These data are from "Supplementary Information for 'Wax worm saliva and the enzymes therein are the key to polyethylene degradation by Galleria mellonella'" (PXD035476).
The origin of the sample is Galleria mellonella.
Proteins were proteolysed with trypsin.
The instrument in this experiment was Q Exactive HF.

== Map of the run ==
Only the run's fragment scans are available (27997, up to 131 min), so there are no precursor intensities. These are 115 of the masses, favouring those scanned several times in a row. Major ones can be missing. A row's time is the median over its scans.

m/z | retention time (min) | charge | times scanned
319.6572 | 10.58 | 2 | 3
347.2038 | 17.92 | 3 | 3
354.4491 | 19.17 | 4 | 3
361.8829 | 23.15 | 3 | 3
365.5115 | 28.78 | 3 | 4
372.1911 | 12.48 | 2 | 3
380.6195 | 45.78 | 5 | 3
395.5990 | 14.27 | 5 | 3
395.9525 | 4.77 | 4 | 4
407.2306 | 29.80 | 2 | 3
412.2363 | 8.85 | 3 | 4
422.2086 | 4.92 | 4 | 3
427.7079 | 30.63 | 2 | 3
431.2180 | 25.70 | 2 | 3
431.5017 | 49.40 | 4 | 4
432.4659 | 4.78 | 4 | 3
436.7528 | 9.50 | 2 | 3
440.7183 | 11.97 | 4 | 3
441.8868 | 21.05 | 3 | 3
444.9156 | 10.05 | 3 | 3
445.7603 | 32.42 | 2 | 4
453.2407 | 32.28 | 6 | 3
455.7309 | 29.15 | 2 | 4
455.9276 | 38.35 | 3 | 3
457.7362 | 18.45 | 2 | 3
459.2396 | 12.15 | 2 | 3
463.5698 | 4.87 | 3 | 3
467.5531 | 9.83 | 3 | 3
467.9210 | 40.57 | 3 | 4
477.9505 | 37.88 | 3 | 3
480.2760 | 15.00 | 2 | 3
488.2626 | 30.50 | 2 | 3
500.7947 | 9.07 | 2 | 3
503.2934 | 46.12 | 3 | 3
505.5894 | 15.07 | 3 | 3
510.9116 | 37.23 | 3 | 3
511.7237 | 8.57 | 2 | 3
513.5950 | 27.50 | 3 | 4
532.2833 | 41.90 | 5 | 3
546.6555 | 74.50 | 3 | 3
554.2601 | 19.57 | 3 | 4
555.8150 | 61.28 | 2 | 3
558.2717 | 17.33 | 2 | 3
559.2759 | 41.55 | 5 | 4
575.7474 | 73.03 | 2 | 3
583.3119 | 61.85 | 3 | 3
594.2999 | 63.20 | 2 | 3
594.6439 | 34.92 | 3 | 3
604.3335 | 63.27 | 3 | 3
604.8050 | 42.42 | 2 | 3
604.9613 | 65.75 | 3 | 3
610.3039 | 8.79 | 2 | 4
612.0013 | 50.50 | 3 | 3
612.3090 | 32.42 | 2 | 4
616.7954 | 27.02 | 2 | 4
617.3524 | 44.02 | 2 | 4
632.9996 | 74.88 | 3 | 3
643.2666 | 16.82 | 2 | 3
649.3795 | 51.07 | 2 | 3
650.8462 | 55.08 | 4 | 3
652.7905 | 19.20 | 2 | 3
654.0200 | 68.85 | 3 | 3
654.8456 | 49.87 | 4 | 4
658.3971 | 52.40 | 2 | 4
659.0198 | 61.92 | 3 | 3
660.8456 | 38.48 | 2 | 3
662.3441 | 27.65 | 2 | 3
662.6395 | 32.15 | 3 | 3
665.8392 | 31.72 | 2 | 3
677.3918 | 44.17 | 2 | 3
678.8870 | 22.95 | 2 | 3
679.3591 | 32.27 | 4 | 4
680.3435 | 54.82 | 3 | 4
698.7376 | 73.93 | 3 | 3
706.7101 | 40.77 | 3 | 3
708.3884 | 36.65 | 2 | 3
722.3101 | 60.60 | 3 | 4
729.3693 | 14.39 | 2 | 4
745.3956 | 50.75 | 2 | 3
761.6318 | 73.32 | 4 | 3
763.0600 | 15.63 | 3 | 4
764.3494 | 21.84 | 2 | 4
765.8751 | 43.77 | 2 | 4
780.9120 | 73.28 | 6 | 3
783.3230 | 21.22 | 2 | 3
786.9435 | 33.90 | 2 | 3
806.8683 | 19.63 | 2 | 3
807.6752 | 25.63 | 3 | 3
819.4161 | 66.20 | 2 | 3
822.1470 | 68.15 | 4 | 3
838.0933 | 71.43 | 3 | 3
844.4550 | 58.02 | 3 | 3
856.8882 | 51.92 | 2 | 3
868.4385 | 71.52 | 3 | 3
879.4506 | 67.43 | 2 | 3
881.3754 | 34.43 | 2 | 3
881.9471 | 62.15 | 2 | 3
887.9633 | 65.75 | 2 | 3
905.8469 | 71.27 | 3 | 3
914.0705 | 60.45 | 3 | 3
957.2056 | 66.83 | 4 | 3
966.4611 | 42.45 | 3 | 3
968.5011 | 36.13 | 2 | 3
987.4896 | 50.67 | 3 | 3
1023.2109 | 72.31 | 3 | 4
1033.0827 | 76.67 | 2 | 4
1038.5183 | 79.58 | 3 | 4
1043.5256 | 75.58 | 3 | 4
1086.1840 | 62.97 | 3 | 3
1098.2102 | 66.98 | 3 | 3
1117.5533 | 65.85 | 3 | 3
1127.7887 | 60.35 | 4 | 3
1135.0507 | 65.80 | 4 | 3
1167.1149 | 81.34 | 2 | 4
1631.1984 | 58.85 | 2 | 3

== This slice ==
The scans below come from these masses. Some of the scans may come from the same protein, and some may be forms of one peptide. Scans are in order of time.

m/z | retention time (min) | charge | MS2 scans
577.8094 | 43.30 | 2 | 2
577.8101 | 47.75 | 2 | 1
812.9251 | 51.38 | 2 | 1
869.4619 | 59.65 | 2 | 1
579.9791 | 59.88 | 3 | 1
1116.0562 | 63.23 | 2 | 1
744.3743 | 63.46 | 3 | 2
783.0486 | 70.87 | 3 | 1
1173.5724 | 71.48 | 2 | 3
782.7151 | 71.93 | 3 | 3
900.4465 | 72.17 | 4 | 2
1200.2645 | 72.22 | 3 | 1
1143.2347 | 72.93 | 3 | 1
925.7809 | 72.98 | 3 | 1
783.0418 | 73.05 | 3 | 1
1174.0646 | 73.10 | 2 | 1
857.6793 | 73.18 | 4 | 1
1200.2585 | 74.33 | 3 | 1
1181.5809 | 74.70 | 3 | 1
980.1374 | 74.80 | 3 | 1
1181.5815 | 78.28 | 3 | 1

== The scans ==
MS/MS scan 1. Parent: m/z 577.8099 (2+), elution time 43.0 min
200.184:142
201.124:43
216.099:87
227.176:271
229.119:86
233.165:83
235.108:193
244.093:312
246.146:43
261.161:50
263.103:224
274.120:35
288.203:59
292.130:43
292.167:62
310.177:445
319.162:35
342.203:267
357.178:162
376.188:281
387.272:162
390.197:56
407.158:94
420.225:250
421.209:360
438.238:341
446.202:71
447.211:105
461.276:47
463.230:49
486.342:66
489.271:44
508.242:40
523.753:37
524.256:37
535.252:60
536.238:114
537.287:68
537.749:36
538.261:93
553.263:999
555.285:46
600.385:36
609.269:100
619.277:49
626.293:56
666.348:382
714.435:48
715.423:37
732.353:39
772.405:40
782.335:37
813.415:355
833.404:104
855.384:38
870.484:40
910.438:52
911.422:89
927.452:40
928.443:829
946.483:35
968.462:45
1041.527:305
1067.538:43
Shortlist:
- ILDFIN[+0.9840]QYK (prob. 0.99)
From: Arylphorin-like (LOC113516215, A0ABM3N0F0)
Annotation: 201.12 = internal-LD-CO, 216.10 = internal-N[+0.9840]Q-CO, 227.18 = b_2, 229.12 = internal-LD, 233.17 = internal-FI-CO, 235.11 = internal-DF-CO, 244.09 = internal-N[+0.9840]Q, 261.16 = internal-FI, 263.10 = internal-DF, 292.13 = internal-QY, 292.17 = y_2-H2O, 310.18 = y_2, 342.20 = b_3, 357.18 = internal-IN[+0.9840]Q, 376.19 = internal-LDF, 407.16 = internal-N[+0.9840]QY, 420.23 = y_3-H2O, 421.21 = y_3-NH3, 438.24 = y_3, 461.28 = a_4, 489.27 = b_4, 535.25 = y_4-H2O, 536.24 = y_4-NH3, 553.26 = y_4, 666.35 = y_5, 813.42 = y_6, 910.44 = y_7-H2O, 911.42 = y_7-NH3, 928.44 = y_7, 1041.53 = y_8

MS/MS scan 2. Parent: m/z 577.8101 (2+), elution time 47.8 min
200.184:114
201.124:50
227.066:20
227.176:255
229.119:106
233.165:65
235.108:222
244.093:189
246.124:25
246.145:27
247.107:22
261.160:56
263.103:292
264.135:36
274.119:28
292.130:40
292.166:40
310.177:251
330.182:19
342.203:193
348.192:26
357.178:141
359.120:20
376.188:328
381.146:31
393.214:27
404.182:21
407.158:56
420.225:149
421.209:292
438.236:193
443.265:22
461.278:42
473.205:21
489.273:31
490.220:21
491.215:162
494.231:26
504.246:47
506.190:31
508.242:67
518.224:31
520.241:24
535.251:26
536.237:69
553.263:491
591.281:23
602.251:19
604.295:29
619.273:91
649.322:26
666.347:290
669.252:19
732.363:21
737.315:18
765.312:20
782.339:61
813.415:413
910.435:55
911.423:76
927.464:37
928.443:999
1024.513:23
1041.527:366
Same precursor as scan 1, but 5 min later. The peaks in common include scan 1's b_4, y_2, y_3, y_4, y_5, y_6, y_7 and y_8.
Shortlist:
- ILDFIN[+0.9840]QYK (prob. 0.99)
From: Arylphorin-like (LOC113516215, A0ABM3N0F0)
Annotation: 201.12 = internal-LD-CO, 227.18 = b_2, 229.12 = internal-LD, 233.17 = internal-FI-CO, 235.11 = internal-DF-CO, 244.09 = internal-N[+0.9840]Q, 261.16 = internal-FI, 263.10 = internal-DF, 264.14 = internal-QY-CO, 292.13 = internal-QY, 292.17 = y_2-H2O, 310.18 = y_2, 342.20 = b_3, 357.18 = internal-IN[+0.9840]Q, 376.19 = internal-LDF, 407.16 = internal-N[+0.9840]QY, 420.23 = y_3-H2O, 421.21 = y_3-NH3, 438.24 = y_3, 461.28 = a_4, 489.27 = b_4, 491.22 = internal-DFIN[+0.9840], 504.25 = internal-FIN[+0.9840]Q, 520.24 = internal-IN[+0.9840]QY, 535.25 = y_4-H2O, 536.24 = y_4-NH3, 553.26 = y_4, 649.32 = y_5-NH3, 666.35 = y_5, 813.42 = y_6, 910.44 = y_7-H2O, 911.42 = y_7-NH3, 928.44 = y_7, 1041.53 = y_8

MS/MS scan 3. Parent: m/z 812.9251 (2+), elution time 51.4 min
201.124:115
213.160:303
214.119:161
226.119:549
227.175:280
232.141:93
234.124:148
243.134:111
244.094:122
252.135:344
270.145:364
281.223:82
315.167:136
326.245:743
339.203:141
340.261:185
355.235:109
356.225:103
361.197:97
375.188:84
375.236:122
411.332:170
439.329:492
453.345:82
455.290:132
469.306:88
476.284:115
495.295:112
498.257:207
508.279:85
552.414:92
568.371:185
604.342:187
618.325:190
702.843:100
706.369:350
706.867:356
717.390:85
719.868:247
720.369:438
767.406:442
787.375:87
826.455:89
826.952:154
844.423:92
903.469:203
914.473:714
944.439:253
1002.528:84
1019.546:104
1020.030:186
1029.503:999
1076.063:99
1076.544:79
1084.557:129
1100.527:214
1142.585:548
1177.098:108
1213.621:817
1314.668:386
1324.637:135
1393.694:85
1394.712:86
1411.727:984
Shortlist:
- NVPTALDFYQTSLR (prob. 0.99)
From: Arylphorin-like (LOC113516215, A0ABM3N0F0)
Annotation: 214.12 = b_2, 252.14 = internal-PTA-H2O, 270.15 = internal-PTA, 375.24 = y_3, 476.28 = y_4, 498.26 = internal-PTALD, 604.34 = y_5, 706.37 = y_12++, 706.87 = y_12++ isotope, 767.41 = y_6, 914.47 = y_7, 1029.50 = y_8, 1142.59 = y_9, 1213.62 = y_10, 1314.67 = y_11, 1411.73 = y_12

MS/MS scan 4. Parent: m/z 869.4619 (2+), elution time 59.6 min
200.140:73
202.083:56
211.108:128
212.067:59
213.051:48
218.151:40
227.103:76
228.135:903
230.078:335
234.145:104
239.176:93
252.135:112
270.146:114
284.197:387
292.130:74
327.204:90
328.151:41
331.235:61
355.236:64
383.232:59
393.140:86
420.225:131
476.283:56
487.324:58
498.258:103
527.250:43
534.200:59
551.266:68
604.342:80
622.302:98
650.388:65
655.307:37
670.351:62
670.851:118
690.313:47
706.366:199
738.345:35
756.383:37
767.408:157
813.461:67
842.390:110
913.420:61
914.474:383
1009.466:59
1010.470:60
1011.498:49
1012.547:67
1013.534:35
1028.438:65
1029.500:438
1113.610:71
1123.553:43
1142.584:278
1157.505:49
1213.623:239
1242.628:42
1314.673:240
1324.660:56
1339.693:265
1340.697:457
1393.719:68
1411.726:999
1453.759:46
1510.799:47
Relative to scan 3, this peptide measures about 113.07 Da heavier. Recurring here: that scan's y_6, y_7, y_8, y_9, y_10, y_11, y_12 and y_12++.
Shortlist:
- LNVPTALDFYQTSLR (prob. 0.99)
From: Arylphorin-like (LOC113516215, A0ABM3N0F0)
Annotation: 200.14 = a_2, 211.11 = b_2-NH3, 228.14 = b_2, 252.14 = internal-PTA-H2O, 270.15 = internal-PTA, 292.13 = internal-YQ, 327.20 = b_3, 383.23 = internal-PTAL, 476.28 = y_4, 498.26 = internal-PTALD, 604.34 = y_5, 706.37 = y_12++, 767.41 = y_6, 914.47 = y_7, 1011.50 = y_8-H2O, 1029.50 = y_8, 1142.58 = y_9, 1213.62 = y_10, 1314.67 = y_11, 1393.72 = y_12-H2O, 1411.73 = y_12, 1510.80 = y_13

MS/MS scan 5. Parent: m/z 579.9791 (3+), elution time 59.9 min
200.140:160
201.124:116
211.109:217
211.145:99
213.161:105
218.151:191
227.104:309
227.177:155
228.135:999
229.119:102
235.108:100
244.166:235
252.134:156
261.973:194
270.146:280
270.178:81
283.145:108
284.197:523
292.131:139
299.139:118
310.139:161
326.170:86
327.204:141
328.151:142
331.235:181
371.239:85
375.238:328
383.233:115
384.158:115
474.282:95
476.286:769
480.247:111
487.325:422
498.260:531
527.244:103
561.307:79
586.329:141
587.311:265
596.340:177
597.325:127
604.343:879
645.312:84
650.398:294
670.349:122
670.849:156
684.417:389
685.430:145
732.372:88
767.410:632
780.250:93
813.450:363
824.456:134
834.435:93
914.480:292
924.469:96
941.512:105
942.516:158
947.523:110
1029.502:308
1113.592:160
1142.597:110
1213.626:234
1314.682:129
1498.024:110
The same neutral mass as scan 4, at another charge and at about the same time. Recurring here: that scan's y_4, y_5, y_6, y_7, y_8, y_9, y_10 and y_11.
Shortlist:
- LNVPTALDFYQTSLR (prob. 0.99)
From: Arylphorin-like (LOC113516215, A0ABM3N0F0)
Annotation: 200.14 = a_2, 201.12 = internal-SL, 211.11 = b_2-NH3, 228.14 = b_2, 229.12 = internal-LD, 252.13 = internal-PTA-H2O, 270.15 = internal-PTA, 292.13 = internal-YQ, 327.20 = b_3, 375.24 = y_3, 383.23 = internal-PTAL, 476.29 = y_4, 498.26 = internal-PTALD, 586.33 = y_5-H2O, 587.31 = y_5-NH3, 596.34 = b_6, 604.34 = y_5, 767.41 = y_6, 824.46 = b_8, 914.48 = y_7, 1029.50 = y_8, 1142.60 = y_9, 1213.63 = y_10, 1314.68 = y_11

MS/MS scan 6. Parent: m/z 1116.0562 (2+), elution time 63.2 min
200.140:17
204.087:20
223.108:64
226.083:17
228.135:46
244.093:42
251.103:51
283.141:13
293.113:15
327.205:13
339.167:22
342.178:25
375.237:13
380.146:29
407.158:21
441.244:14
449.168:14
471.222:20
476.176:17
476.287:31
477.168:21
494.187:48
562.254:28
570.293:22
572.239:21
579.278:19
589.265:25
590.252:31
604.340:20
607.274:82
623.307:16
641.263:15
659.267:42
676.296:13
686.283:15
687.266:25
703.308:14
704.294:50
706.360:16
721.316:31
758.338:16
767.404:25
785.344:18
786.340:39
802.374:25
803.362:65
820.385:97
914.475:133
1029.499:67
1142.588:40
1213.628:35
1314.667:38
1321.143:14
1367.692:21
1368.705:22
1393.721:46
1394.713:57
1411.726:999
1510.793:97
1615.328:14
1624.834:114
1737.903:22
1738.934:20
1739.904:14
Against scan 5, the neutral mass is about 493.18 Da heavier. The peaks in common include that scan's y_4, y_5, y_6, y_7, y_8, y_9, y_10 and y_11. Shifted by that mass: that scan's b_2 to 721.32 (b_6 here), b_3 to 820.39 (b_7 here).
Shortlist:
- SYENLNVPTALDFYQTSLR (prob. 0.99)
From: Arylphorin-like (LOC113516215, A0ABM3N0F0)
Annotation: 200.14 = internal-NL-CO, 223.11 = a_2, 226.08 = internal-EN-H2O, 228.14 = internal-NL, 244.09 = internal-EN, 251.10 = b_2, 293.11 = internal-YE, 327.21 = internal-LNV, 342.18 = internal-NLN, 375.24 = y_3, 380.15 = b_3, 407.16 = internal-YEN, 441.24 = internal-NLNV, 471.22 = internal-ENLN, 476.18 = b_4-H2O, 476.29 = y_4, 477.17 = b_4-NH3, 494.19 = b_4, 579.28 = a_5, 589.27 = b_5-H2O, 590.25 = b_5-NH3, 604.34 = y_5, 607.27 = b_5, 703.31 = b_6-H2O, 704.29 = b_6-NH3, 706.36 = y_12++, 721.32 = b_6, 767.40 = y_6, 802.37 = b_7-H2O, 803.36 = b_7-NH3, 820.39 = b_7, 914.48 = y_7, 1029.50 = y_8, 1142.59 = y_9, 1213.63 = y_10, 1314.67 = y_11, 1393.72 = y_12-H2O, 1394.71 = y_12-NH3, 1411.73 = y_12, 1510.79 = y_13, 1624.83 = y_14, 1737.90 = y_15

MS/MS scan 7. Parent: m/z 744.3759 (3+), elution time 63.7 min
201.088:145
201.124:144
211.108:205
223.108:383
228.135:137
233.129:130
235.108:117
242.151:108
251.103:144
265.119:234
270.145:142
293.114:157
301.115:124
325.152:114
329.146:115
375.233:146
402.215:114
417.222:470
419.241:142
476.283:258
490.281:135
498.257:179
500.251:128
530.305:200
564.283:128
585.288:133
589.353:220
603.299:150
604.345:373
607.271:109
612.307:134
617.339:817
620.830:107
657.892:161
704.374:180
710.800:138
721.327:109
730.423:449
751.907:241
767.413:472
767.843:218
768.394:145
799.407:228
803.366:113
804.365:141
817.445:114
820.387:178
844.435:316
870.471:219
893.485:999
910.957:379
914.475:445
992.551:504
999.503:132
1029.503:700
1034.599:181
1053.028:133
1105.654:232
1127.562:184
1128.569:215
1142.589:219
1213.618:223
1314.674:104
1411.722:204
The same neutral mass as scan 6, at another charge. Shared peaks include scan 6's y_5, y_6, y_7, y_8, y_9, y_10, y_11 and y_12.
Shortlist:
- SYENLNVPTALDFYQTSLR (prob. 0.99)
From: Arylphorin-like (LOC113516215, A0ABM3N0F0)
Annotation: 223.11 = a_2, 251.10 = b_2, 270.15 = internal-PTA, 375.23 = y_3, 476.28 = y_4, 498.26 = internal-PTALD, 604.35 = y_5, 607.27 = b_5, 721.33 = b_6, 767.41 = y_6, 803.37 = b_7-NH3, 820.39 = b_7, 914.48 = y_7, 1029.50 = y_8, 1142.59 = y_9, 1213.62 = y_10, 1314.67 = y_11, 1411.72 = y_12

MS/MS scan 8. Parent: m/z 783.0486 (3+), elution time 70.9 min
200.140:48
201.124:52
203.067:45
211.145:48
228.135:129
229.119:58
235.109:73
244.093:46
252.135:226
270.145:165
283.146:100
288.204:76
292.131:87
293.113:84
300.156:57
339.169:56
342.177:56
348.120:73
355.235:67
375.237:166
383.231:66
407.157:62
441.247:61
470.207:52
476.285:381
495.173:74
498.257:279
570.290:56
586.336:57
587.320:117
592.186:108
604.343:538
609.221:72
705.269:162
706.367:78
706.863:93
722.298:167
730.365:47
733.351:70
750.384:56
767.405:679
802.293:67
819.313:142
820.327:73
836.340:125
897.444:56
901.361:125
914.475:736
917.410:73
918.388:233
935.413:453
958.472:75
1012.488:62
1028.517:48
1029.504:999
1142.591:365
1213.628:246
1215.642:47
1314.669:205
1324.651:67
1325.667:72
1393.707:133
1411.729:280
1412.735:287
Shortlist:
- N[+0.9840]SYENLNVPTALDFYQTSLR at M+1 (prob. 0.90)
From: Arylphorin-like (LOC113516215, A0ABM3N0F0)
Annotation: 200.14 = internal-NL-CO, 201.12 = internal-SL, 203.07 = b_2, 228.14 = internal-NL, 229.12 = internal-LD, 244.09 = internal-EN, 252.14 = internal-PTA-H2O, 270.15 = internal-PTA, 288.20 = y_2, 292.13 = internal-YQ, 293.11 = internal-YE, 300.16 = internal-ALD, 342.18 = internal-NLN, 348.12 = b_3-H2O, 375.24 = y_3, 383.23 = internal-PTAL, 407.16 = internal-YEN, 441.25 = internal-NLNV, 476.29 = y_4, 495.17 = b_4, 498.26 = internal-PTALD, 586.34 = y_5-H2O, 587.32 = y_5-NH3, 592.19 = b_5-NH3, 604.34 = y_5, 609.22 = b_5, 705.27 = b_6-NH3, 706.37 = y_12++, 706.86 = y_12++ isotope, 722.30 = b_6, 750.38 = y_6-NH3, 767.41 = y_6, 819.31 = b_7-NH3, 836.34 = b_7, 897.44 = y_7-NH3, 914.48 = y_7, 917.41 = b_8-H2O, 918.39 = b_8-NH3, 935.41 = b_8, 1012.49 = y_8-NH3, 1029.50 = y_8, 1142.59 = y_9, 1213.63 = y_10, 1314.67 = y_11, 1393.71 = y_12-H2O, 1411.73 = y_12, 1412.74 = y_12 isotope

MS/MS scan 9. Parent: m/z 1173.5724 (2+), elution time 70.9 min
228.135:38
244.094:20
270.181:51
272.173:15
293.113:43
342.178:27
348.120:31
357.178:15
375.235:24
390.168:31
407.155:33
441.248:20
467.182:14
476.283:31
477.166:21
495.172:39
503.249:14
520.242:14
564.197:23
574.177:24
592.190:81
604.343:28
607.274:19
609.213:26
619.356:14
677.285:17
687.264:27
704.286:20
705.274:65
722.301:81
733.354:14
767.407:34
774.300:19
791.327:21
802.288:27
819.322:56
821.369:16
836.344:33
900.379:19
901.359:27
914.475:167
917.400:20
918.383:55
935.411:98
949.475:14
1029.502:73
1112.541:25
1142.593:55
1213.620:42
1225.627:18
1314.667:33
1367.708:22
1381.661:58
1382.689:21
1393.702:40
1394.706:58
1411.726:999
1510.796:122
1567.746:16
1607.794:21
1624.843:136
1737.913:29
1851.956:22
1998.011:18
Compared with scan 7, the neutral mass is about 115.02 Da heavier. Shared peaks include that scan's y_5, y_6, y_7, y_8, y_9, y_10, y_11 and y_12. Shifted by that mass: that scan's b_5 to 722.30 (b_6 here), b_6 to 836.34 (b_7 here), b_7 to 935.41 (b_8 here).
Shortlist:
- N[+0.9840]SYENLNVPTALDFYQTSLR (prob. 0.90)
From: Arylphorin-like (LOC113516215, A0ABM3N0F0)
Annotation: 228.14 = internal-NL, 244.09 = internal-EN, 293.11 = internal-YE, 342.18 = internal-NLN, 348.12 = b_3-H2O, 357.18 = internal-ENL, 375.24 = y_3, 407.16 = internal-YEN, 441.25 = internal-NLNV, 467.18 = a_4, 476.28 = y_4, 477.17 = b_4-H2O, 495.17 = b_4, 520.24 = internal-YENL, 592.19 = b_5-NH3, 604.34 = y_5, 609.21 = b_5, 704.29 = b_6-H2O, 705.27 = b_6-NH3, 722.30 = b_6, 767.41 = y_6, 819.32 = b_7-NH3, 836.34 = b_7, 914.48 = y_7, 917.40 = b_8-H2O, 918.38 = b_8-NH3, 935.41 = b_8, 1029.50 = y_8, 1142.59 = y_9, 1213.62 = y_10, 1314.67 = y_11, 1393.70 = y_12-H2O, 1394.71 = y_12-NH3, 1411.73 = y_12, 1510.80 = y_13, 1607.79 = y_14-NH3, 1624.84 = y_14, 1737.91 = y_15, 1851.96 = y_16

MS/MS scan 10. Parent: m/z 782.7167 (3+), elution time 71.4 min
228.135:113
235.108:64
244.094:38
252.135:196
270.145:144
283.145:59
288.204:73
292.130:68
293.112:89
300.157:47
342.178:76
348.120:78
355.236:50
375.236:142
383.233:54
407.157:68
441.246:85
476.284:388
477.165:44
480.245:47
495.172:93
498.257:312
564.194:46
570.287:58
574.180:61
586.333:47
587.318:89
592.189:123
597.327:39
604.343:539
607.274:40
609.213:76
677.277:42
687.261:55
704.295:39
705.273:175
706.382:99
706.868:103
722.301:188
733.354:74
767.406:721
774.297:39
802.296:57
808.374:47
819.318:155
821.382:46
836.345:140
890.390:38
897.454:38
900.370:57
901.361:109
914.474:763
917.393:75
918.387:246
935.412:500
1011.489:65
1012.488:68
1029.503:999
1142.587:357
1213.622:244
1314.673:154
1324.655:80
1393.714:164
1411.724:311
The same neutral mass as scan 9, in a different charge state and at about the same time. The peaks in common include scan 9's y_5, y_6, y_7, y_8, y_9, y_10, y_11 and y_12.
Shortlist:
- N[+0.9840]SYENLNVPTALDFYQTSLR (prob. 0.95)
From: Arylphorin-like (LOC113516215, A0ABM3N0F0)
Annotation: 228.14 = internal-NL, 244.09 = internal-EN, 252.14 = internal-PTA-H2O, 270.15 = internal-PTA, 288.20 = y_2, 292.13 = internal-YQ, 293.11 = internal-YE, 300.16 = internal-ALD, 342.18 = internal-NLN, 348.12 = b_3-H2O, 375.24 = y_3, 383.23 = internal-PTAL, 407.16 = internal-YEN, 441.25 = internal-NLNV, 476.28 = y_4, 477.17 = b_4-H2O, 495.17 = b_4, 498.26 = internal-PTALD, 586.33 = y_5-H2O, 587.32 = y_5-NH3, 592.19 = b_5-NH3, 604.34 = y_5, 609.21 = b_5, 704.30 = b_6-H2O, 705.27 = b_6-NH3, 722.30 = b_6, 767.41 = y_6, 819.32 = b_7-NH3, 836.35 = b_7, 897.45 = y_7-NH3, 914.47 = y_7, 918.39 = b_8-NH3, 935.41 = b_8, 1011.49 = y_8-H2O, 1012.49 = y_8-H2O isotope, 1029.50 = y_8, 1142.59 = y_9, 1213.62 = y_10, 1314.67 = y_11, 1393.71 = y_12-H2O, 1411.72 = y_12

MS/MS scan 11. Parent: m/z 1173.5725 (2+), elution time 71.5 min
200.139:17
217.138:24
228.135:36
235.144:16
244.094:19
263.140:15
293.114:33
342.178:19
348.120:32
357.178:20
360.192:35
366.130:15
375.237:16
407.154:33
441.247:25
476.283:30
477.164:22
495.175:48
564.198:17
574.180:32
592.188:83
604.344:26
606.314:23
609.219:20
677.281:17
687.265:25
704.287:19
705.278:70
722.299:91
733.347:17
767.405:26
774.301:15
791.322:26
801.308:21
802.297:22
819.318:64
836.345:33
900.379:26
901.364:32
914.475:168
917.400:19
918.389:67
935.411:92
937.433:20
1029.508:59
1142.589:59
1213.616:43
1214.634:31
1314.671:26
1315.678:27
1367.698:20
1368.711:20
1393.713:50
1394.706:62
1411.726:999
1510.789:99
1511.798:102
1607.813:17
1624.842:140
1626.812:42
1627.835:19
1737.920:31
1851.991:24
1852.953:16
Same precursor as scan 9. Recurring here: scan 9's y_8, y_9, y_10, y_11, y_12, y_13, y_14 and y_15.
Shortlist:
- N[+0.9840]SYENLNVPTALDFYQTSLR (prob. 0.90)
From: Arylphorin-like (LOC113516215, A0ABM3N0F0)
Annotation: 200.14 = internal-NL-CO, 228.14 = internal-NL, 244.09 = internal-EN, 293.11 = internal-YE, 342.18 = internal-NLN, 348.12 = b_3-H2O, 357.18 = internal-ENL, 366.13 = b_3, 375.24 = y_3, 407.15 = internal-YEN, 441.25 = internal-NLNV, 476.28 = y_4, 477.16 = b_4-H2O, 495.18 = b_4, 592.19 = b_5-NH3, 604.34 = y_5, 609.22 = b_5, 704.29 = b_6-H2O, 705.28 = b_6-NH3, 722.30 = b_6, 767.41 = y_6, 819.32 = b_7-NH3, 836.35 = b_7, 914.48 = y_7, 917.40 = b_8-H2O, 918.39 = b_8-NH3, 935.41 = b_8, 1029.51 = y_8, 1142.59 = y_9, 1213.62 = y_10, 1314.67 = y_11, 1315.68 = y_11 isotope, 1393.71 = y_12-H2O, 1394.71 = y_12-NH3, 1411.73 = y_12, 1510.79 = y_13, 1511.80 = y_13 isotope, 1607.81 = y_14-NH3, 1624.84 = y_14, 1737.92 = y_15

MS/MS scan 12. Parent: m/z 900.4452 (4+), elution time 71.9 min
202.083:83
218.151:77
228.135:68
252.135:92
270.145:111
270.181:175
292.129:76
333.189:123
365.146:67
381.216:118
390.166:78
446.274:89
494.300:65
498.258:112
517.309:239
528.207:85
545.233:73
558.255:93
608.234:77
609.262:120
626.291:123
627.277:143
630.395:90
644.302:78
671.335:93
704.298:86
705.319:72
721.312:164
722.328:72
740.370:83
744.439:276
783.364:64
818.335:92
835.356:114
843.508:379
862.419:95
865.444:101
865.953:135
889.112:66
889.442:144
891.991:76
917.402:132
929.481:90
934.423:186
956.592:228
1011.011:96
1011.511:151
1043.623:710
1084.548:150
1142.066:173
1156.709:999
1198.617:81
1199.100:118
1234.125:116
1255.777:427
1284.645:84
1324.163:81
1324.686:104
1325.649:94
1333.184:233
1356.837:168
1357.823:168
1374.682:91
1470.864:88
Shortlist:
- NSYENLNVPTALDFYQTSLRD[+57.0215]PAFYQLYAK (prob. 0.65)
From: Arylphorin-like (LOC113516215, A0ABM3N0F0), if the peptide is right
Annotation: 202.08 = b_2, 218.15 = y_2, 252.14 = internal-PTA-H2O, 270.15 = internal-PTA, 365.15 = b_3, 381.22 = y_3, 494.30 = y_4, 498.26 = internal-PTALD, 608.23 = b_5, 704.30 = b_6-NH3, 721.31 = b_6, 818.34 = b_7-NH3, 835.36 = b_7, 865.44 = y_14++, 865.95 = y_14++ isotope, 889.11 = y_22+++, 889.44 = y_22+++ isotope, 917.40 = b_8-NH3, 929.48 = y_15++, 934.42 = b_8, 1011.01 = y_16++, 1011.51 = y_16++ isotope, 1084.55 = y_17++, 1142.07 = y_18++, 1198.62 = y_19++, 1234.13 = y_20++, 1284.65 = y_21++, 1324.16 = y_22-H2O++, 1333.18 = y_22++

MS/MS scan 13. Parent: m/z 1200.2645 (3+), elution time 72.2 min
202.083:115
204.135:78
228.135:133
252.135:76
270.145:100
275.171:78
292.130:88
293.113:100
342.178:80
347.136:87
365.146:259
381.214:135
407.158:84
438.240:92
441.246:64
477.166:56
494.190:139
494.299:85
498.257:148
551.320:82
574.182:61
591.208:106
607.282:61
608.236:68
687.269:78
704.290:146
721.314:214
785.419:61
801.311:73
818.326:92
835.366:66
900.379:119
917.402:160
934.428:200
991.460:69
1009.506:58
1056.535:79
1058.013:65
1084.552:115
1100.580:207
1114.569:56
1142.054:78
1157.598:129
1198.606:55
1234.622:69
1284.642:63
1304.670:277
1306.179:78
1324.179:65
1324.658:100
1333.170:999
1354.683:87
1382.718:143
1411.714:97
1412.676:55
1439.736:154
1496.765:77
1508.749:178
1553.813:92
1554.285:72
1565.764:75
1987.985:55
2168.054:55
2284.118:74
Shortlist:
- NSYENLNVPTALDFYQTSLRD[+57.0215]PAFYQLYAK (prob. 0.40)
- NSYENLNVPTALD[+57.0215]FYQTSLRDPAFYQLYAK (prob. 0.10)
- NSYENLNVPTALDFYQTSLRDPAFYQLYAK[+57.0215] (prob. 0.10)
From: Arylphorin-like (LOC113516215, A0ABM3N0F0), if the peptide is right
Annotation (first sequence): 202.08 = b_2, 228.14 = internal-NL, 252.14 = internal-PTA-H2O, 270.15 = internal-PTA, 292.13 = internal-YQ, 293.11 = internal-YE, 342.18 = internal-NLN, 347.14 = b_3-H2O, 365.15 = b_3, 381.21 = y_3, 407.16 = internal-YEN, 441.25 = internal-NLNV, 477.17 = b_4-NH3, 494.19 = b_4, 494.30 = y_4, 498.26 = internal-PTALD, 591.21 = b_5-NH3, 608.24 = b_5, 704.29 = b_6-NH3, 721.31 = b_6, 785.42 = y_6, 818.33 = b_7-NH3, 835.37 = b_7, 917.40 = b_8-NH3, 934.43 = b_8, 1084.55 = y_17++, 1100.58 = y_9, 1142.05 = y_18++, 1198.61 = y_19++, 1284.64 = y_21++, 1324.18 = y_22-H2O++, 1324.66 = y_22-NH3++, 1333.17 = y_22++, 1382.72 = y_23++, 1411.71 = y_11-NH3, 1439.74 = y_24++, 2168.05 = y_17

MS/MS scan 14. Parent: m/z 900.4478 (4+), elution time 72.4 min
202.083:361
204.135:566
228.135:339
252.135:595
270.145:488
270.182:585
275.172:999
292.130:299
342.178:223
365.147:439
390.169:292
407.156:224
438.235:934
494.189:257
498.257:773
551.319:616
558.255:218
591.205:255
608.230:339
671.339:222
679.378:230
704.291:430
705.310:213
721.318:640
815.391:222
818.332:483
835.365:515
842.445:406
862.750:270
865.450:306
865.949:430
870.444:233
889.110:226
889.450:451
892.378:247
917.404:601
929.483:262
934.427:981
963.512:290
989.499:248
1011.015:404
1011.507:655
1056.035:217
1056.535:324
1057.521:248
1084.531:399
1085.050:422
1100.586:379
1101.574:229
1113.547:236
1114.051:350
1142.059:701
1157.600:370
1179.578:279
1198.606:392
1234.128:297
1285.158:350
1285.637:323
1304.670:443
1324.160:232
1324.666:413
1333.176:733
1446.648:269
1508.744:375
Shortlist: no confident match

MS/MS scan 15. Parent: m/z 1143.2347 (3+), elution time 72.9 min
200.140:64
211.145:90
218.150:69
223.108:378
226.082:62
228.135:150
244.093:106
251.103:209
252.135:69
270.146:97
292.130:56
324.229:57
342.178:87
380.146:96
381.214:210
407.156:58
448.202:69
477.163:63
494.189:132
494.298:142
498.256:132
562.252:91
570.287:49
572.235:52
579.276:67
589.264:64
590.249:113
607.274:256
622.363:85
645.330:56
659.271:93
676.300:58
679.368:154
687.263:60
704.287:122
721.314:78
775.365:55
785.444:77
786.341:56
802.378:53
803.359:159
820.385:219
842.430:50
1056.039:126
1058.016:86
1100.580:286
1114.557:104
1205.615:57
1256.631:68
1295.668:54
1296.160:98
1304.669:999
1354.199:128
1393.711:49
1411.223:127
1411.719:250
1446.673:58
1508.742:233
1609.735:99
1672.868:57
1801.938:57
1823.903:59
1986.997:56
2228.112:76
Compared with scan 7, the neutral mass is about 1196.58 Da heavier. Shared peaks include scan 7's b_2, b_5, b_6 and b_7. Moved by the same mass: scan 7's y_4 to 1672.87 (y_14 here).
Shortlist:
- SYENLNVPTALDFYQTSLRDPAFYQLYAK (prob. 0.99)
From: Arylphorin-like (LOC113516215, A0ABM3N0F0)
Annotation: 200.14 = y_2-H2O, 218.15 = y_2, 223.11 = a_2, 226.08 = internal-EN-H2O, 228.14 = internal-NL, 244.09 = internal-EN, 251.10 = b_2, 252.14 = internal-PTA-H2O, 270.15 = internal-PTA, 292.13 = internal-YQ, 342.18 = internal-NLN, 380.15 = b_3, 381.21 = y_3, 407.16 = internal-YEN, 477.16 = b_4-NH3, 494.19 = b_4, 494.30 = y_4, 498.26 = internal-PTALD, 579.28 = a_5, 589.26 = b_5-H2O, 590.25 = b_5-NH3, 607.27 = b_5, 622.36 = y_5, 645.33 = internal-PTALDF, 704.29 = b_6-NH3, 721.31 = b_6, 802.38 = b_7-H2O, 803.36 = b_7-NH3, 820.39 = b_7, 1056.04 = y_17++, 1100.58 = y_9, 1205.62 = y_20++, 1295.67 = y_22-H2O++, 1296.16 = y_22-NH3++, 1304.67 = y_22++, 1354.20 = y_23++, 1411.22 = y_24++, 1411.72 = y_24++ isotope, 1672.87 = y_14

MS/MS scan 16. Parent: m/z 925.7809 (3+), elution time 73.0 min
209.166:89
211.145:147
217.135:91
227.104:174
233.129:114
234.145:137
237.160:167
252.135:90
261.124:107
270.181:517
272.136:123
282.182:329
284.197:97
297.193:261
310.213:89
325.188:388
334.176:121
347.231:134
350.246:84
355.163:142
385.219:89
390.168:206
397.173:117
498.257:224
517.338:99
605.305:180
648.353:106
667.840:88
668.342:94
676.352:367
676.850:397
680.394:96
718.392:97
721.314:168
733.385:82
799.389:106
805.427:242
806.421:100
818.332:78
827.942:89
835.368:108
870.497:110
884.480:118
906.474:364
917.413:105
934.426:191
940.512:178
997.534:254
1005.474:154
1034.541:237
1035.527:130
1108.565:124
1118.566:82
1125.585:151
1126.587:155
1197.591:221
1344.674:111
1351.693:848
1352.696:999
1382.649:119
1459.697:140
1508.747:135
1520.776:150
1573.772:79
Shortlist:
- NSYENLNVPTALDFYQTSLRDPAF (prob. 0.99)
From: Arylphorin-like (LOC113516215, A0ABM3N0F0)
Annotation: 334.18 = y_3, 385.22 = internal-LRD, 498.26 = internal-PTALD, 605.31 = y_5, 718.39 = y_6, 721.31 = b_6, 805.43 = y_7, 818.33 = b_7-NH3, 835.37 = b_7, 906.47 = y_8, 917.41 = b_8-NH3, 934.43 = b_8, 1034.54 = y_9, 1197.59 = y_10, 1344.67 = y_11, 1459.70 = y_12

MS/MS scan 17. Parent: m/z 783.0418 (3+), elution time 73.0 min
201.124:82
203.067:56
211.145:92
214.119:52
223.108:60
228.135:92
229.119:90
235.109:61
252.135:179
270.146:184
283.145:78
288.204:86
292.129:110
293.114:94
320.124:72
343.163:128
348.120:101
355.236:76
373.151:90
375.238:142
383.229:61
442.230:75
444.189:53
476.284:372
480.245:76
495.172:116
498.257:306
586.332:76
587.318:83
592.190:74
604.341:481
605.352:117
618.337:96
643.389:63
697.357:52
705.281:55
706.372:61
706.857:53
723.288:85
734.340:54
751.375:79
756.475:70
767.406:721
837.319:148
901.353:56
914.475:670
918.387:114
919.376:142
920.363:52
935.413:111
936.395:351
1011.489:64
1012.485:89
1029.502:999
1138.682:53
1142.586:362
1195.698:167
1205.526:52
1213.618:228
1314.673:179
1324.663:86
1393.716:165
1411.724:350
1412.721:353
Against scan 11, this peptide measures about 0.97 Da heavier. The peaks in common include scan 11's y_5, y_6, y_7, y_8, y_9, y_10, y_11 and y_12. Shifted by that mass: scan 11's b_6 to 723.29, b_7 to 837.32, b_8 to 936.40.
Shortlist:
- N[+0.9840]SYEN[+0.9840]LNVPTALDFYQTSLR (prob. 0.90)
- N[+0.9840]SYENLN[+0.9840]VPTALDFYQTSLR (prob. 0.05)
From: Arylphorin-like (LOC113516215, A0ABM3N0F0)
Annotation (first sequence): 201.12 = internal-SL, 203.07 = b_2, 214.12 = internal-NV, 228.14 = internal-LN, 229.12 = internal-N[+0.9840]L, 252.14 = internal-PTA-H2O, 270.15 = internal-PTA, 288.20 = y_2, 292.13 = internal-YQ, 293.11 = internal-YE, 343.16 = internal-N[+0.9840]LN, 348.12 = b_3-H2O, 375.24 = y_3, 383.23 = internal-PTAL, 442.23 = internal-N[+0.9840]LNV, 476.28 = y_4, 495.17 = b_4, 498.26 = internal-PTALD, 586.33 = y_5-H2O, 587.32 = y_5-NH3, 592.19 = b_5-H2O, 604.34 = y_5, 697.36 = y_12-H2O++, 705.28 = b_6-H2O, 706.37 = y_12++, 723.29 = b_6, 767.41 = y_6, 837.32 = b_7, 914.48 = y_7, 918.39 = b_8-H2O, 919.38 = b_8-NH3, 936.40 = b_8, 1011.49 = y_8-H2O, 1012.49 = y_8-NH3, 1029.50 = y_8, 1142.59 = y_9, 1205.53 = b_11, 1213.62 = y_10, 1314.67 = y_11, 1393.72 = y_12-H2O, 1411.72 = y_12, 1412.72 = y_12 isotope

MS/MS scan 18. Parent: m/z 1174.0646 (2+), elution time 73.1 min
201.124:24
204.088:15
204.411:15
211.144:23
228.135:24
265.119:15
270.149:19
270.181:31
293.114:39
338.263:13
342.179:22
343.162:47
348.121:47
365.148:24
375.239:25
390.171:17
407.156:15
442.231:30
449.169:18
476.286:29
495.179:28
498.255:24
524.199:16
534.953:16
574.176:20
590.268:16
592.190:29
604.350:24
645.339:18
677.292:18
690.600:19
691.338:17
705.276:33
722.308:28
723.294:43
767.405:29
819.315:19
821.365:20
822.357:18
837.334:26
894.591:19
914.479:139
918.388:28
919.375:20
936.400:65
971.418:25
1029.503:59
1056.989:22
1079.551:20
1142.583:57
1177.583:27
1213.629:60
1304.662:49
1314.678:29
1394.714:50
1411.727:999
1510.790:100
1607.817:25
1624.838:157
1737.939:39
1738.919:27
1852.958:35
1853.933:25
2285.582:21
Same neutral mass as scan 17, at another charge and at about the same time. Recurring here: scan 17's y_5, y_6, y_7, y_8, y_9, y_10, y_11 and y_12.
Shortlist:
- N[+0.9840]SYEN[+0.9840]LNVPTALDFYQTSLR (prob. 0.95)
From: Arylphorin-like (LOC113516215, A0ABM3N0F0)
Annotation: 201.12 = internal-SL, 228.14 = internal-LN, 265.12 = internal-YE-CO, 270.15 = internal-PTA, 293.11 = internal-YE, 343.16 = internal-N[+0.9840]LN, 348.12 = b_3-H2O, 375.24 = y_3, 442.23 = internal-N[+0.9840]LNV, 476.29 = y_4, 495.18 = b_4, 592.19 = b_5-H2O, 604.35 = y_5, 705.28 = b_6-H2O, 723.29 = b_6, 767.41 = y_6, 819.32 = b_7-H2O, 837.33 = b_7, 914.48 = y_7, 918.39 = b_8-H2O, 919.38 = b_8-NH3, 936.40 = b_8, 1029.50 = y_8, 1142.58 = y_9, 1213.63 = y_10, 1314.68 = y_11, 1394.71 = y_12-NH3, 1411.73 = y_12, 1510.79 = y_13, 1607.82 = y_14-NH3, 1624.84 = y_14, 1737.94 = y_15, 1852.96 = y_16

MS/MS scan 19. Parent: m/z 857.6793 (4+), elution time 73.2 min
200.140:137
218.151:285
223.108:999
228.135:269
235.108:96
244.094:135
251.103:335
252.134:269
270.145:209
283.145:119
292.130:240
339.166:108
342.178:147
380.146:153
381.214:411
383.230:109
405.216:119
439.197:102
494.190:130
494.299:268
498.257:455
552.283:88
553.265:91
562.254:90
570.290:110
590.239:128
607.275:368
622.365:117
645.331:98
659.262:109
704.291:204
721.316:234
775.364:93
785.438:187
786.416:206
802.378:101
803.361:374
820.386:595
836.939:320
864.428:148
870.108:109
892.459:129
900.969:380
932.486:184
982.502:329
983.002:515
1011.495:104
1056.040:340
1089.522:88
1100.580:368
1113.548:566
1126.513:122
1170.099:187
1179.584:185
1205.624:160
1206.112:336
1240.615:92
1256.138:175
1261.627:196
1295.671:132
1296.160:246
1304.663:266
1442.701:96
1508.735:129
Same neutral mass as scan 15, in a different charge state and at about the same time. The peaks in common include that scan's b_6, b_7, y_2, y_3, y_4, y_9, y_17++ and y_22++.
Shortlist:
- SYENLNVPTALDFYQTSLRDPAFYQLYAK (prob. 0.99)
From: Arylphorin-like (LOC113516215, A0ABM3N0F0)
Annotation: 200.14 = y_2-H2O, 218.15 = y_2, 223.11 = a_2, 228.14 = internal-NL, 235.11 = internal-YA, 244.09 = internal-EN, 251.10 = b_2, 252.13 = internal-PTA-H2O, 270.15 = internal-PTA, 292.13 = internal-YQ, 342.18 = internal-NLN, 380.15 = b_3, 381.21 = y_3, 383.23 = internal-PTAL, 405.22 = internal-YQL, 439.20 = internal-FYQ, 494.19 = b_4, 494.30 = y_4, 498.26 = internal-PTALD, 552.28 = internal-FYQL, 607.28 = b_5, 704.29 = b_6-NH3, 721.32 = b_6, 786.42 = y_13++, 802.38 = b_7-H2O, 803.36 = b_7-NH3, 820.39 = b_7, 836.94 = y_14++, 870.11 = y_22+++, 892.46 = y_15-NH3++, 900.97 = y_15++, 932.49 = y_7, 982.50 = y_16++, 983.00 = y_16++ isotope, 1056.04 = y_17++, 1089.52 = b_10, 1100.58 = y_9, 1113.55 = y_18++, 1170.10 = y_19++, 1256.14 = y_21++, 1304.66 = y_22++

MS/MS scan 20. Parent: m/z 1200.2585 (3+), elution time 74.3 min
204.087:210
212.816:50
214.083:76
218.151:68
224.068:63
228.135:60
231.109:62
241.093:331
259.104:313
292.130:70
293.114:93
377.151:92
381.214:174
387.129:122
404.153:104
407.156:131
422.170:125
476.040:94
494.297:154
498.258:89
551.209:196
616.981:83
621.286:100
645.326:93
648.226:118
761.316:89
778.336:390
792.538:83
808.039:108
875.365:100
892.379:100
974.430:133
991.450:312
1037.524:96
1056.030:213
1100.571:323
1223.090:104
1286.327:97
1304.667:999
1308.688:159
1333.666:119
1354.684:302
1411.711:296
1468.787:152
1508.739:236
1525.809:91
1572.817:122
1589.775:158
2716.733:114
Shortlist:
- [+57.0215]-NSYENLNVPTALDFYQTSLRDPAFYQLYAK (prob. 0.40)
From: Arylphorin-like (LOC113516215, A0ABM3N0F0), if the peptide is right
Annotation: 218.15 = y_2, 228.14 = internal-NL, 231.11 = a_2, 241.09 = b_2-H2O, 259.10 = b_2, 292.13 = internal-YQ, 293.11 = internal-YE, 381.21 = y_3, 404.15 = b_3-H2O, 407.16 = internal-YEN, 422.17 = b_3, 494.30 = y_4, 498.26 = internal-PTALD, 551.21 = b_4, 645.33 = internal-PTALDF, 648.23 = b_5-NH3, 761.32 = b_6-NH3, 778.34 = b_6, 892.38 = b_7, 974.43 = b_8-NH3, 991.45 = b_8, 1056.03 = y_17++, 1100.57 = y_9, 1304.67 = y_22++, 1354.68 = y_11-NH3

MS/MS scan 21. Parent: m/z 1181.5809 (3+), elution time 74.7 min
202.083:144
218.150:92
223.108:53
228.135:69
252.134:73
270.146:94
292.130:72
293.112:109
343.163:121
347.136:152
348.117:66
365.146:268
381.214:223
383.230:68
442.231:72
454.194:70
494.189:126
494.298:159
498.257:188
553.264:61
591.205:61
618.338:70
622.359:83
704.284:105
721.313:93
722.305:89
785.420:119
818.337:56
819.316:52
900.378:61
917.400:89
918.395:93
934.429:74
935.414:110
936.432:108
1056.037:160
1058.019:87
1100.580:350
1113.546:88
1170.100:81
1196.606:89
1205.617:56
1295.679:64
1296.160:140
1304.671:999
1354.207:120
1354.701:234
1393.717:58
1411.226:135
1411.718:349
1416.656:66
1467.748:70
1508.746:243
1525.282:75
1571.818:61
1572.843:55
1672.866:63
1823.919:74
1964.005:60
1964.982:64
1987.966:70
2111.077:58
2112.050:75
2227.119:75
Relative to scan 11, the neutral mass is about 1196.59 Da heavier. The peaks in common include scan 11's b_8. Moved by the same mass: that scan's y_3 to 1571.82 (y_13 here), y_4 to 1672.87 (y_14 here), y_6 to 1964.01 (y_16 here), y_7 to 2111.08 (y_17 here).
Shortlist:
- NSYENLN[+0.9840]VPTALDFYQTSLRDPAFYQLYAK (prob. 0.55)
- NSYEN[+0.9840]LNVPTALDFYQTSLRDPAFYQLYAK (prob. 0.35)
From: Arylphorin-like (LOC113516215, A0ABM3N0F0)
Annotation (first sequence): 202.08 = b_2, 218.15 = y_2, 228.14 = internal-NL, 252.13 = internal-PTA-H2O, 270.15 = internal-PTA, 292.13 = internal-YQ, 293.11 = internal-YE, 343.16 = internal-NLN[+0.9840], 347.14 = b_3-H2O, 348.12 = b_3-NH3, 365.15 = b_3, 381.21 = y_3, 383.23 = internal-PTAL, 442.23 = internal-NLN[+0.9840]V, 494.19 = b_4, 494.30 = y_4, 498.26 = internal-PTALD, 591.21 = b_5-NH3, 622.36 = y_5, 704.28 = b_6-NH3, 721.31 = b_6, 785.42 = y_6, 818.34 = b_7-H2O, 819.32 = b_7-NH3, 917.40 = b_8-H2O, 918.40 = b_8-NH3, 935.41 = b_8, 1056.04 = y_17++, 1100.58 = y_9, 1113.55 = y_18++, 1170.10 = y_19++, 1196.61 = y_20-H2O++, 1205.62 = y_20++, 1296.16 = y_22-NH3++, 1304.67 = y_22++, 1354.21 = y_23++, 1354.70 = y_11-NH3, 1411.72 = y_24++, 1467.75 = y_12-NH3, 1525.28 = y_26++, 1571.82 = y_13, 1672.87 = y_14, 1964.01 = y_16, 2111.08 = y_17

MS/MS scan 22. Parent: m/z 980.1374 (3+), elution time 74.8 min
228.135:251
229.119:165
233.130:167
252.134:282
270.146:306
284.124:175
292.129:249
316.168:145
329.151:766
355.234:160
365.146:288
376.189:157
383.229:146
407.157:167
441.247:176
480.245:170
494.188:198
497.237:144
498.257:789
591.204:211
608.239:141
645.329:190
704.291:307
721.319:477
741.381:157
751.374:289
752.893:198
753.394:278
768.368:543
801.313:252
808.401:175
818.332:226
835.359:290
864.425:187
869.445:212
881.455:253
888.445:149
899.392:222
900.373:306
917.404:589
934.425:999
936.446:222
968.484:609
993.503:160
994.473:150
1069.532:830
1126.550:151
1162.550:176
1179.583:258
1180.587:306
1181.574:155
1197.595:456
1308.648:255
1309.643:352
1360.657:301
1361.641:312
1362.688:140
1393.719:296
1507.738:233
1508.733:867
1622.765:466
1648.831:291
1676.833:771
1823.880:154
Against scan 16, the neutral mass is about 163.07 Da heavier. The peaks in common include that scan's b_6, b_7 and b_8. Moved by the same mass: scan 16's y_3 to 497.24 (y_4 here), y_5 to 768.37 (y_6 here), y_6 to 881.46 (y_7 here), y_7 to 968.48 (y_8 here), y_8 to 1069.53 (y_9 here).
Shortlist:
- NSYENLNVPTALDFYQTSLRDPAFY (prob. 0.99)
From: Arylphorin-like (LOC113516215, A0ABM3N0F0)
Annotation: 228.14 = internal-NL, 229.12 = internal-LD, 252.13 = internal-PTA-H2O, 270.15 = internal-PTA, 284.12 = internal-DPA, 292.13 = internal-YQ, 316.17 = internal-PAF, 329.15 = y_2, 365.15 = b_3, 376.19 = internal-LDF, 383.23 = internal-PTAL, 407.16 = internal-YEN, 441.25 = internal-NLNV, 494.19 = b_4, 497.24 = y_4, 498.26 = internal-PTALD, 591.20 = b_5-NH3, 608.24 = b_5, 645.33 = internal-PTALDF, 704.29 = b_6-NH3, 721.32 = b_6, 768.37 = y_6, 818.33 = b_7-NH3, 835.36 = b_7, 864.43 = y_7-NH3, 881.46 = y_7, 917.40 = b_8-NH3, 934.43 = b_8, 968.48 = y_8, 994.47 = y_17-NH3++, 1069.53 = y_9, 1179.58 = y_10-H2O, 1180.59 = y_10-H2O isotope, 1197.60 = y_10, 1360.66 = y_11, 1507.74 = y_12, 1622.77 = y_13

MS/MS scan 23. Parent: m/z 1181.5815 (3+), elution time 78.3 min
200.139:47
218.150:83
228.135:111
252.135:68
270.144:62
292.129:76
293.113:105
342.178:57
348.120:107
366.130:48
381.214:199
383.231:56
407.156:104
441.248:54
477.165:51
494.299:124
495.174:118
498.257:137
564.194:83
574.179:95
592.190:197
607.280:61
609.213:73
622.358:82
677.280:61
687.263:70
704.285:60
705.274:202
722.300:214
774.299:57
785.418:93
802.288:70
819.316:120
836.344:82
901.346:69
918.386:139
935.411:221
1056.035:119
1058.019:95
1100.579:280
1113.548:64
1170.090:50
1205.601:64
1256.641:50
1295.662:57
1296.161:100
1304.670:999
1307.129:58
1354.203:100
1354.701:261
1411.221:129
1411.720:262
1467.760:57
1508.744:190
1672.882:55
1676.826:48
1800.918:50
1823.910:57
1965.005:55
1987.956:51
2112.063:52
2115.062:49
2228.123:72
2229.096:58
Relative to scan 11, this peptide measures about 1196.59 Da heavier. The peaks in common include scan 11's b_3, b_4, b_5, b_6, b_7 and b_8. Moved by the same mass: scan 11's y_4 to 1672.88 (y_14 here), y_5 to 1800.92 (y_15 here).
Shortlist:
- N[+0.9840]SYENLNVPTALDFYQTSLRDPAFYQLYAK (prob. 0.95)
From: Arylphorin-like (LOC113516215, A0ABM3N0F0)
Annotation: 200.14 = y_2-H2O, 218.15 = y_2, 228.14 = internal-NL, 252.14 = internal-PTA-H2O, 270.14 = internal-PTA, 292.13 = internal-YQ, 293.11 = internal-YE, 342.18 = internal-NLN, 348.12 = b_3-H2O, 366.13 = b_3, 381.21 = y_3, 383.23 = internal-PTAL, 407.16 = internal-YEN, 441.25 = internal-NLNV, 477.17 = b_4-H2O, 494.30 = y_4, 495.17 = b_4, 498.26 = internal-PTALD, 592.19 = b_5-NH3, 609.21 = b_5, 622.36 = y_5, 704.29 = b_6-H2O, 705.27 = b_6-NH3, 722.30 = b_6, 785.42 = y_6, 819.32 = b_7-NH3, 836.34 = b_7, 918.39 = b_8-NH3, 935.41 = b_8, 1056.04 = y_17++, 1100.58 = y_9, 1113.55 = y_18++, 1170.09 = y_19++, 1205.60 = y_20++, 1295.66 = y_22-H2O++, 1296.16 = y_22-H2O++ isotope, 1304.67 = y_22++, 1354.20 = y_23++, 1354.70 = y_23++ isotope, 1411.22 = y_24++, 1411.72 = y_24++ isotope, 1467.76 = y_25++, 1672.88 = y_14, 1800.92 = y_15

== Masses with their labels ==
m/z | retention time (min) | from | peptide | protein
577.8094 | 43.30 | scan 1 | ILDFIN[+0.9840]QYK | Arylphorin-like (A0ABM3N0F0)
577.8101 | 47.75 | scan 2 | ILDFIN[+0.9840]QYK | Arylphorin-like (A0ABM3N0F0)
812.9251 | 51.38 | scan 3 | NVPTALDFYQTSLR | Arylphorin-like (A0ABM3N0F0)
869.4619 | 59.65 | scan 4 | LNVPTALDFYQTSLR | Arylphorin-like (A0ABM3N0F0)
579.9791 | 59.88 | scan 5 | LNVPTALDFYQTSLR | Arylphorin-like (A0ABM3N0F0)
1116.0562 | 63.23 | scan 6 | SYENLNVPTALDFYQTSLR | Arylphorin-like (A0ABM3N0F0)
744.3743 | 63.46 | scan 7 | SYENLNVPTALDFYQTSLR | Arylphorin-like (A0ABM3N0F0)
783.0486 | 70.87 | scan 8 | N[+0.9840]SYENLNVPTALDFYQTSLR at M+1 | Arylphorin-like (A0ABM3N0F0)
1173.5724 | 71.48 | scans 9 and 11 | N[+0.9840]SYENLNVPTALDFYQTSLR | Arylphorin-like (A0ABM3N0F0)
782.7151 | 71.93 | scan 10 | N[+0.9840]SYENLNVPTALDFYQTSLR | Arylphorin-like (A0ABM3N0F0)
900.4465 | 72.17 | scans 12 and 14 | NSYENLNVPTALDFYQTSLRD[+57.0215]PAFYQLYAK (uncertain) | Arylphorin-like (A0ABM3N0F0), if the peptide is right
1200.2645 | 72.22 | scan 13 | NSYENLNVPTALDFYQTSLRD[+57.0215]PAFYQLYAK (only a guess) | Arylphorin-like (A0ABM3N0F0), if the peptide is right
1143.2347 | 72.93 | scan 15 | SYENLNVPTALDFYQTSLRDPAFYQLYAK | Arylphorin-like (A0ABM3N0F0)
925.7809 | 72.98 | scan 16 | NSYENLNVPTALDFYQTSLRDPAF | Arylphorin-like (A0ABM3N0F0)
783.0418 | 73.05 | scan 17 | N[+0.9840]SYEN[+0.9840]LNVPTALDFYQTSLR (site uncertain) | Arylphorin-like (A0ABM3N0F0)
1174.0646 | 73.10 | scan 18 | N[+0.9840]SYEN[+0.9840]LNVPTALDFYQTSLR | Arylphorin-like (A0ABM3N0F0)
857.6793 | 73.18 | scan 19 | SYENLNVPTALDFYQTSLRDPAFYQLYAK | Arylphorin-like (A0ABM3N0F0)
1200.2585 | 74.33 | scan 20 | [+57.0215]-NSYENLNVPTALDFYQTSLRDPAFYQLYAK (only a guess) | Arylphorin-like (A0ABM3N0F0), if the peptide is right
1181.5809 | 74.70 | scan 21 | NSYENLN[+0.9840]VPTALDFYQTSLRDPAFYQLYAK (site uncertain) | Arylphorin-like (A0ABM3N0F0)
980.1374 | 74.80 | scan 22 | NSYENLNVPTALDFYQTSLRDPAFY | Arylphorin-like (A0ABM3N0F0)
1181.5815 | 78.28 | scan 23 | N[+0.9840]SYENLNVPTALDFYQTSLRDPAFYQLYAK | Arylphorin-like (A0ABM3N0F0)

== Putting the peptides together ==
- Scans 1, 2, 3, 4, 5, 6, 7, 8, 9, 10, 11, 15, 16, 17, 18, 19, 21, 22 and 23: 9 peptides of Arylphorin-like (LOC113516215, A0ABM3N0F0). These scans cover residues 405-443 of its 700 residues. Scans 12, 13 and 20 may belong here too.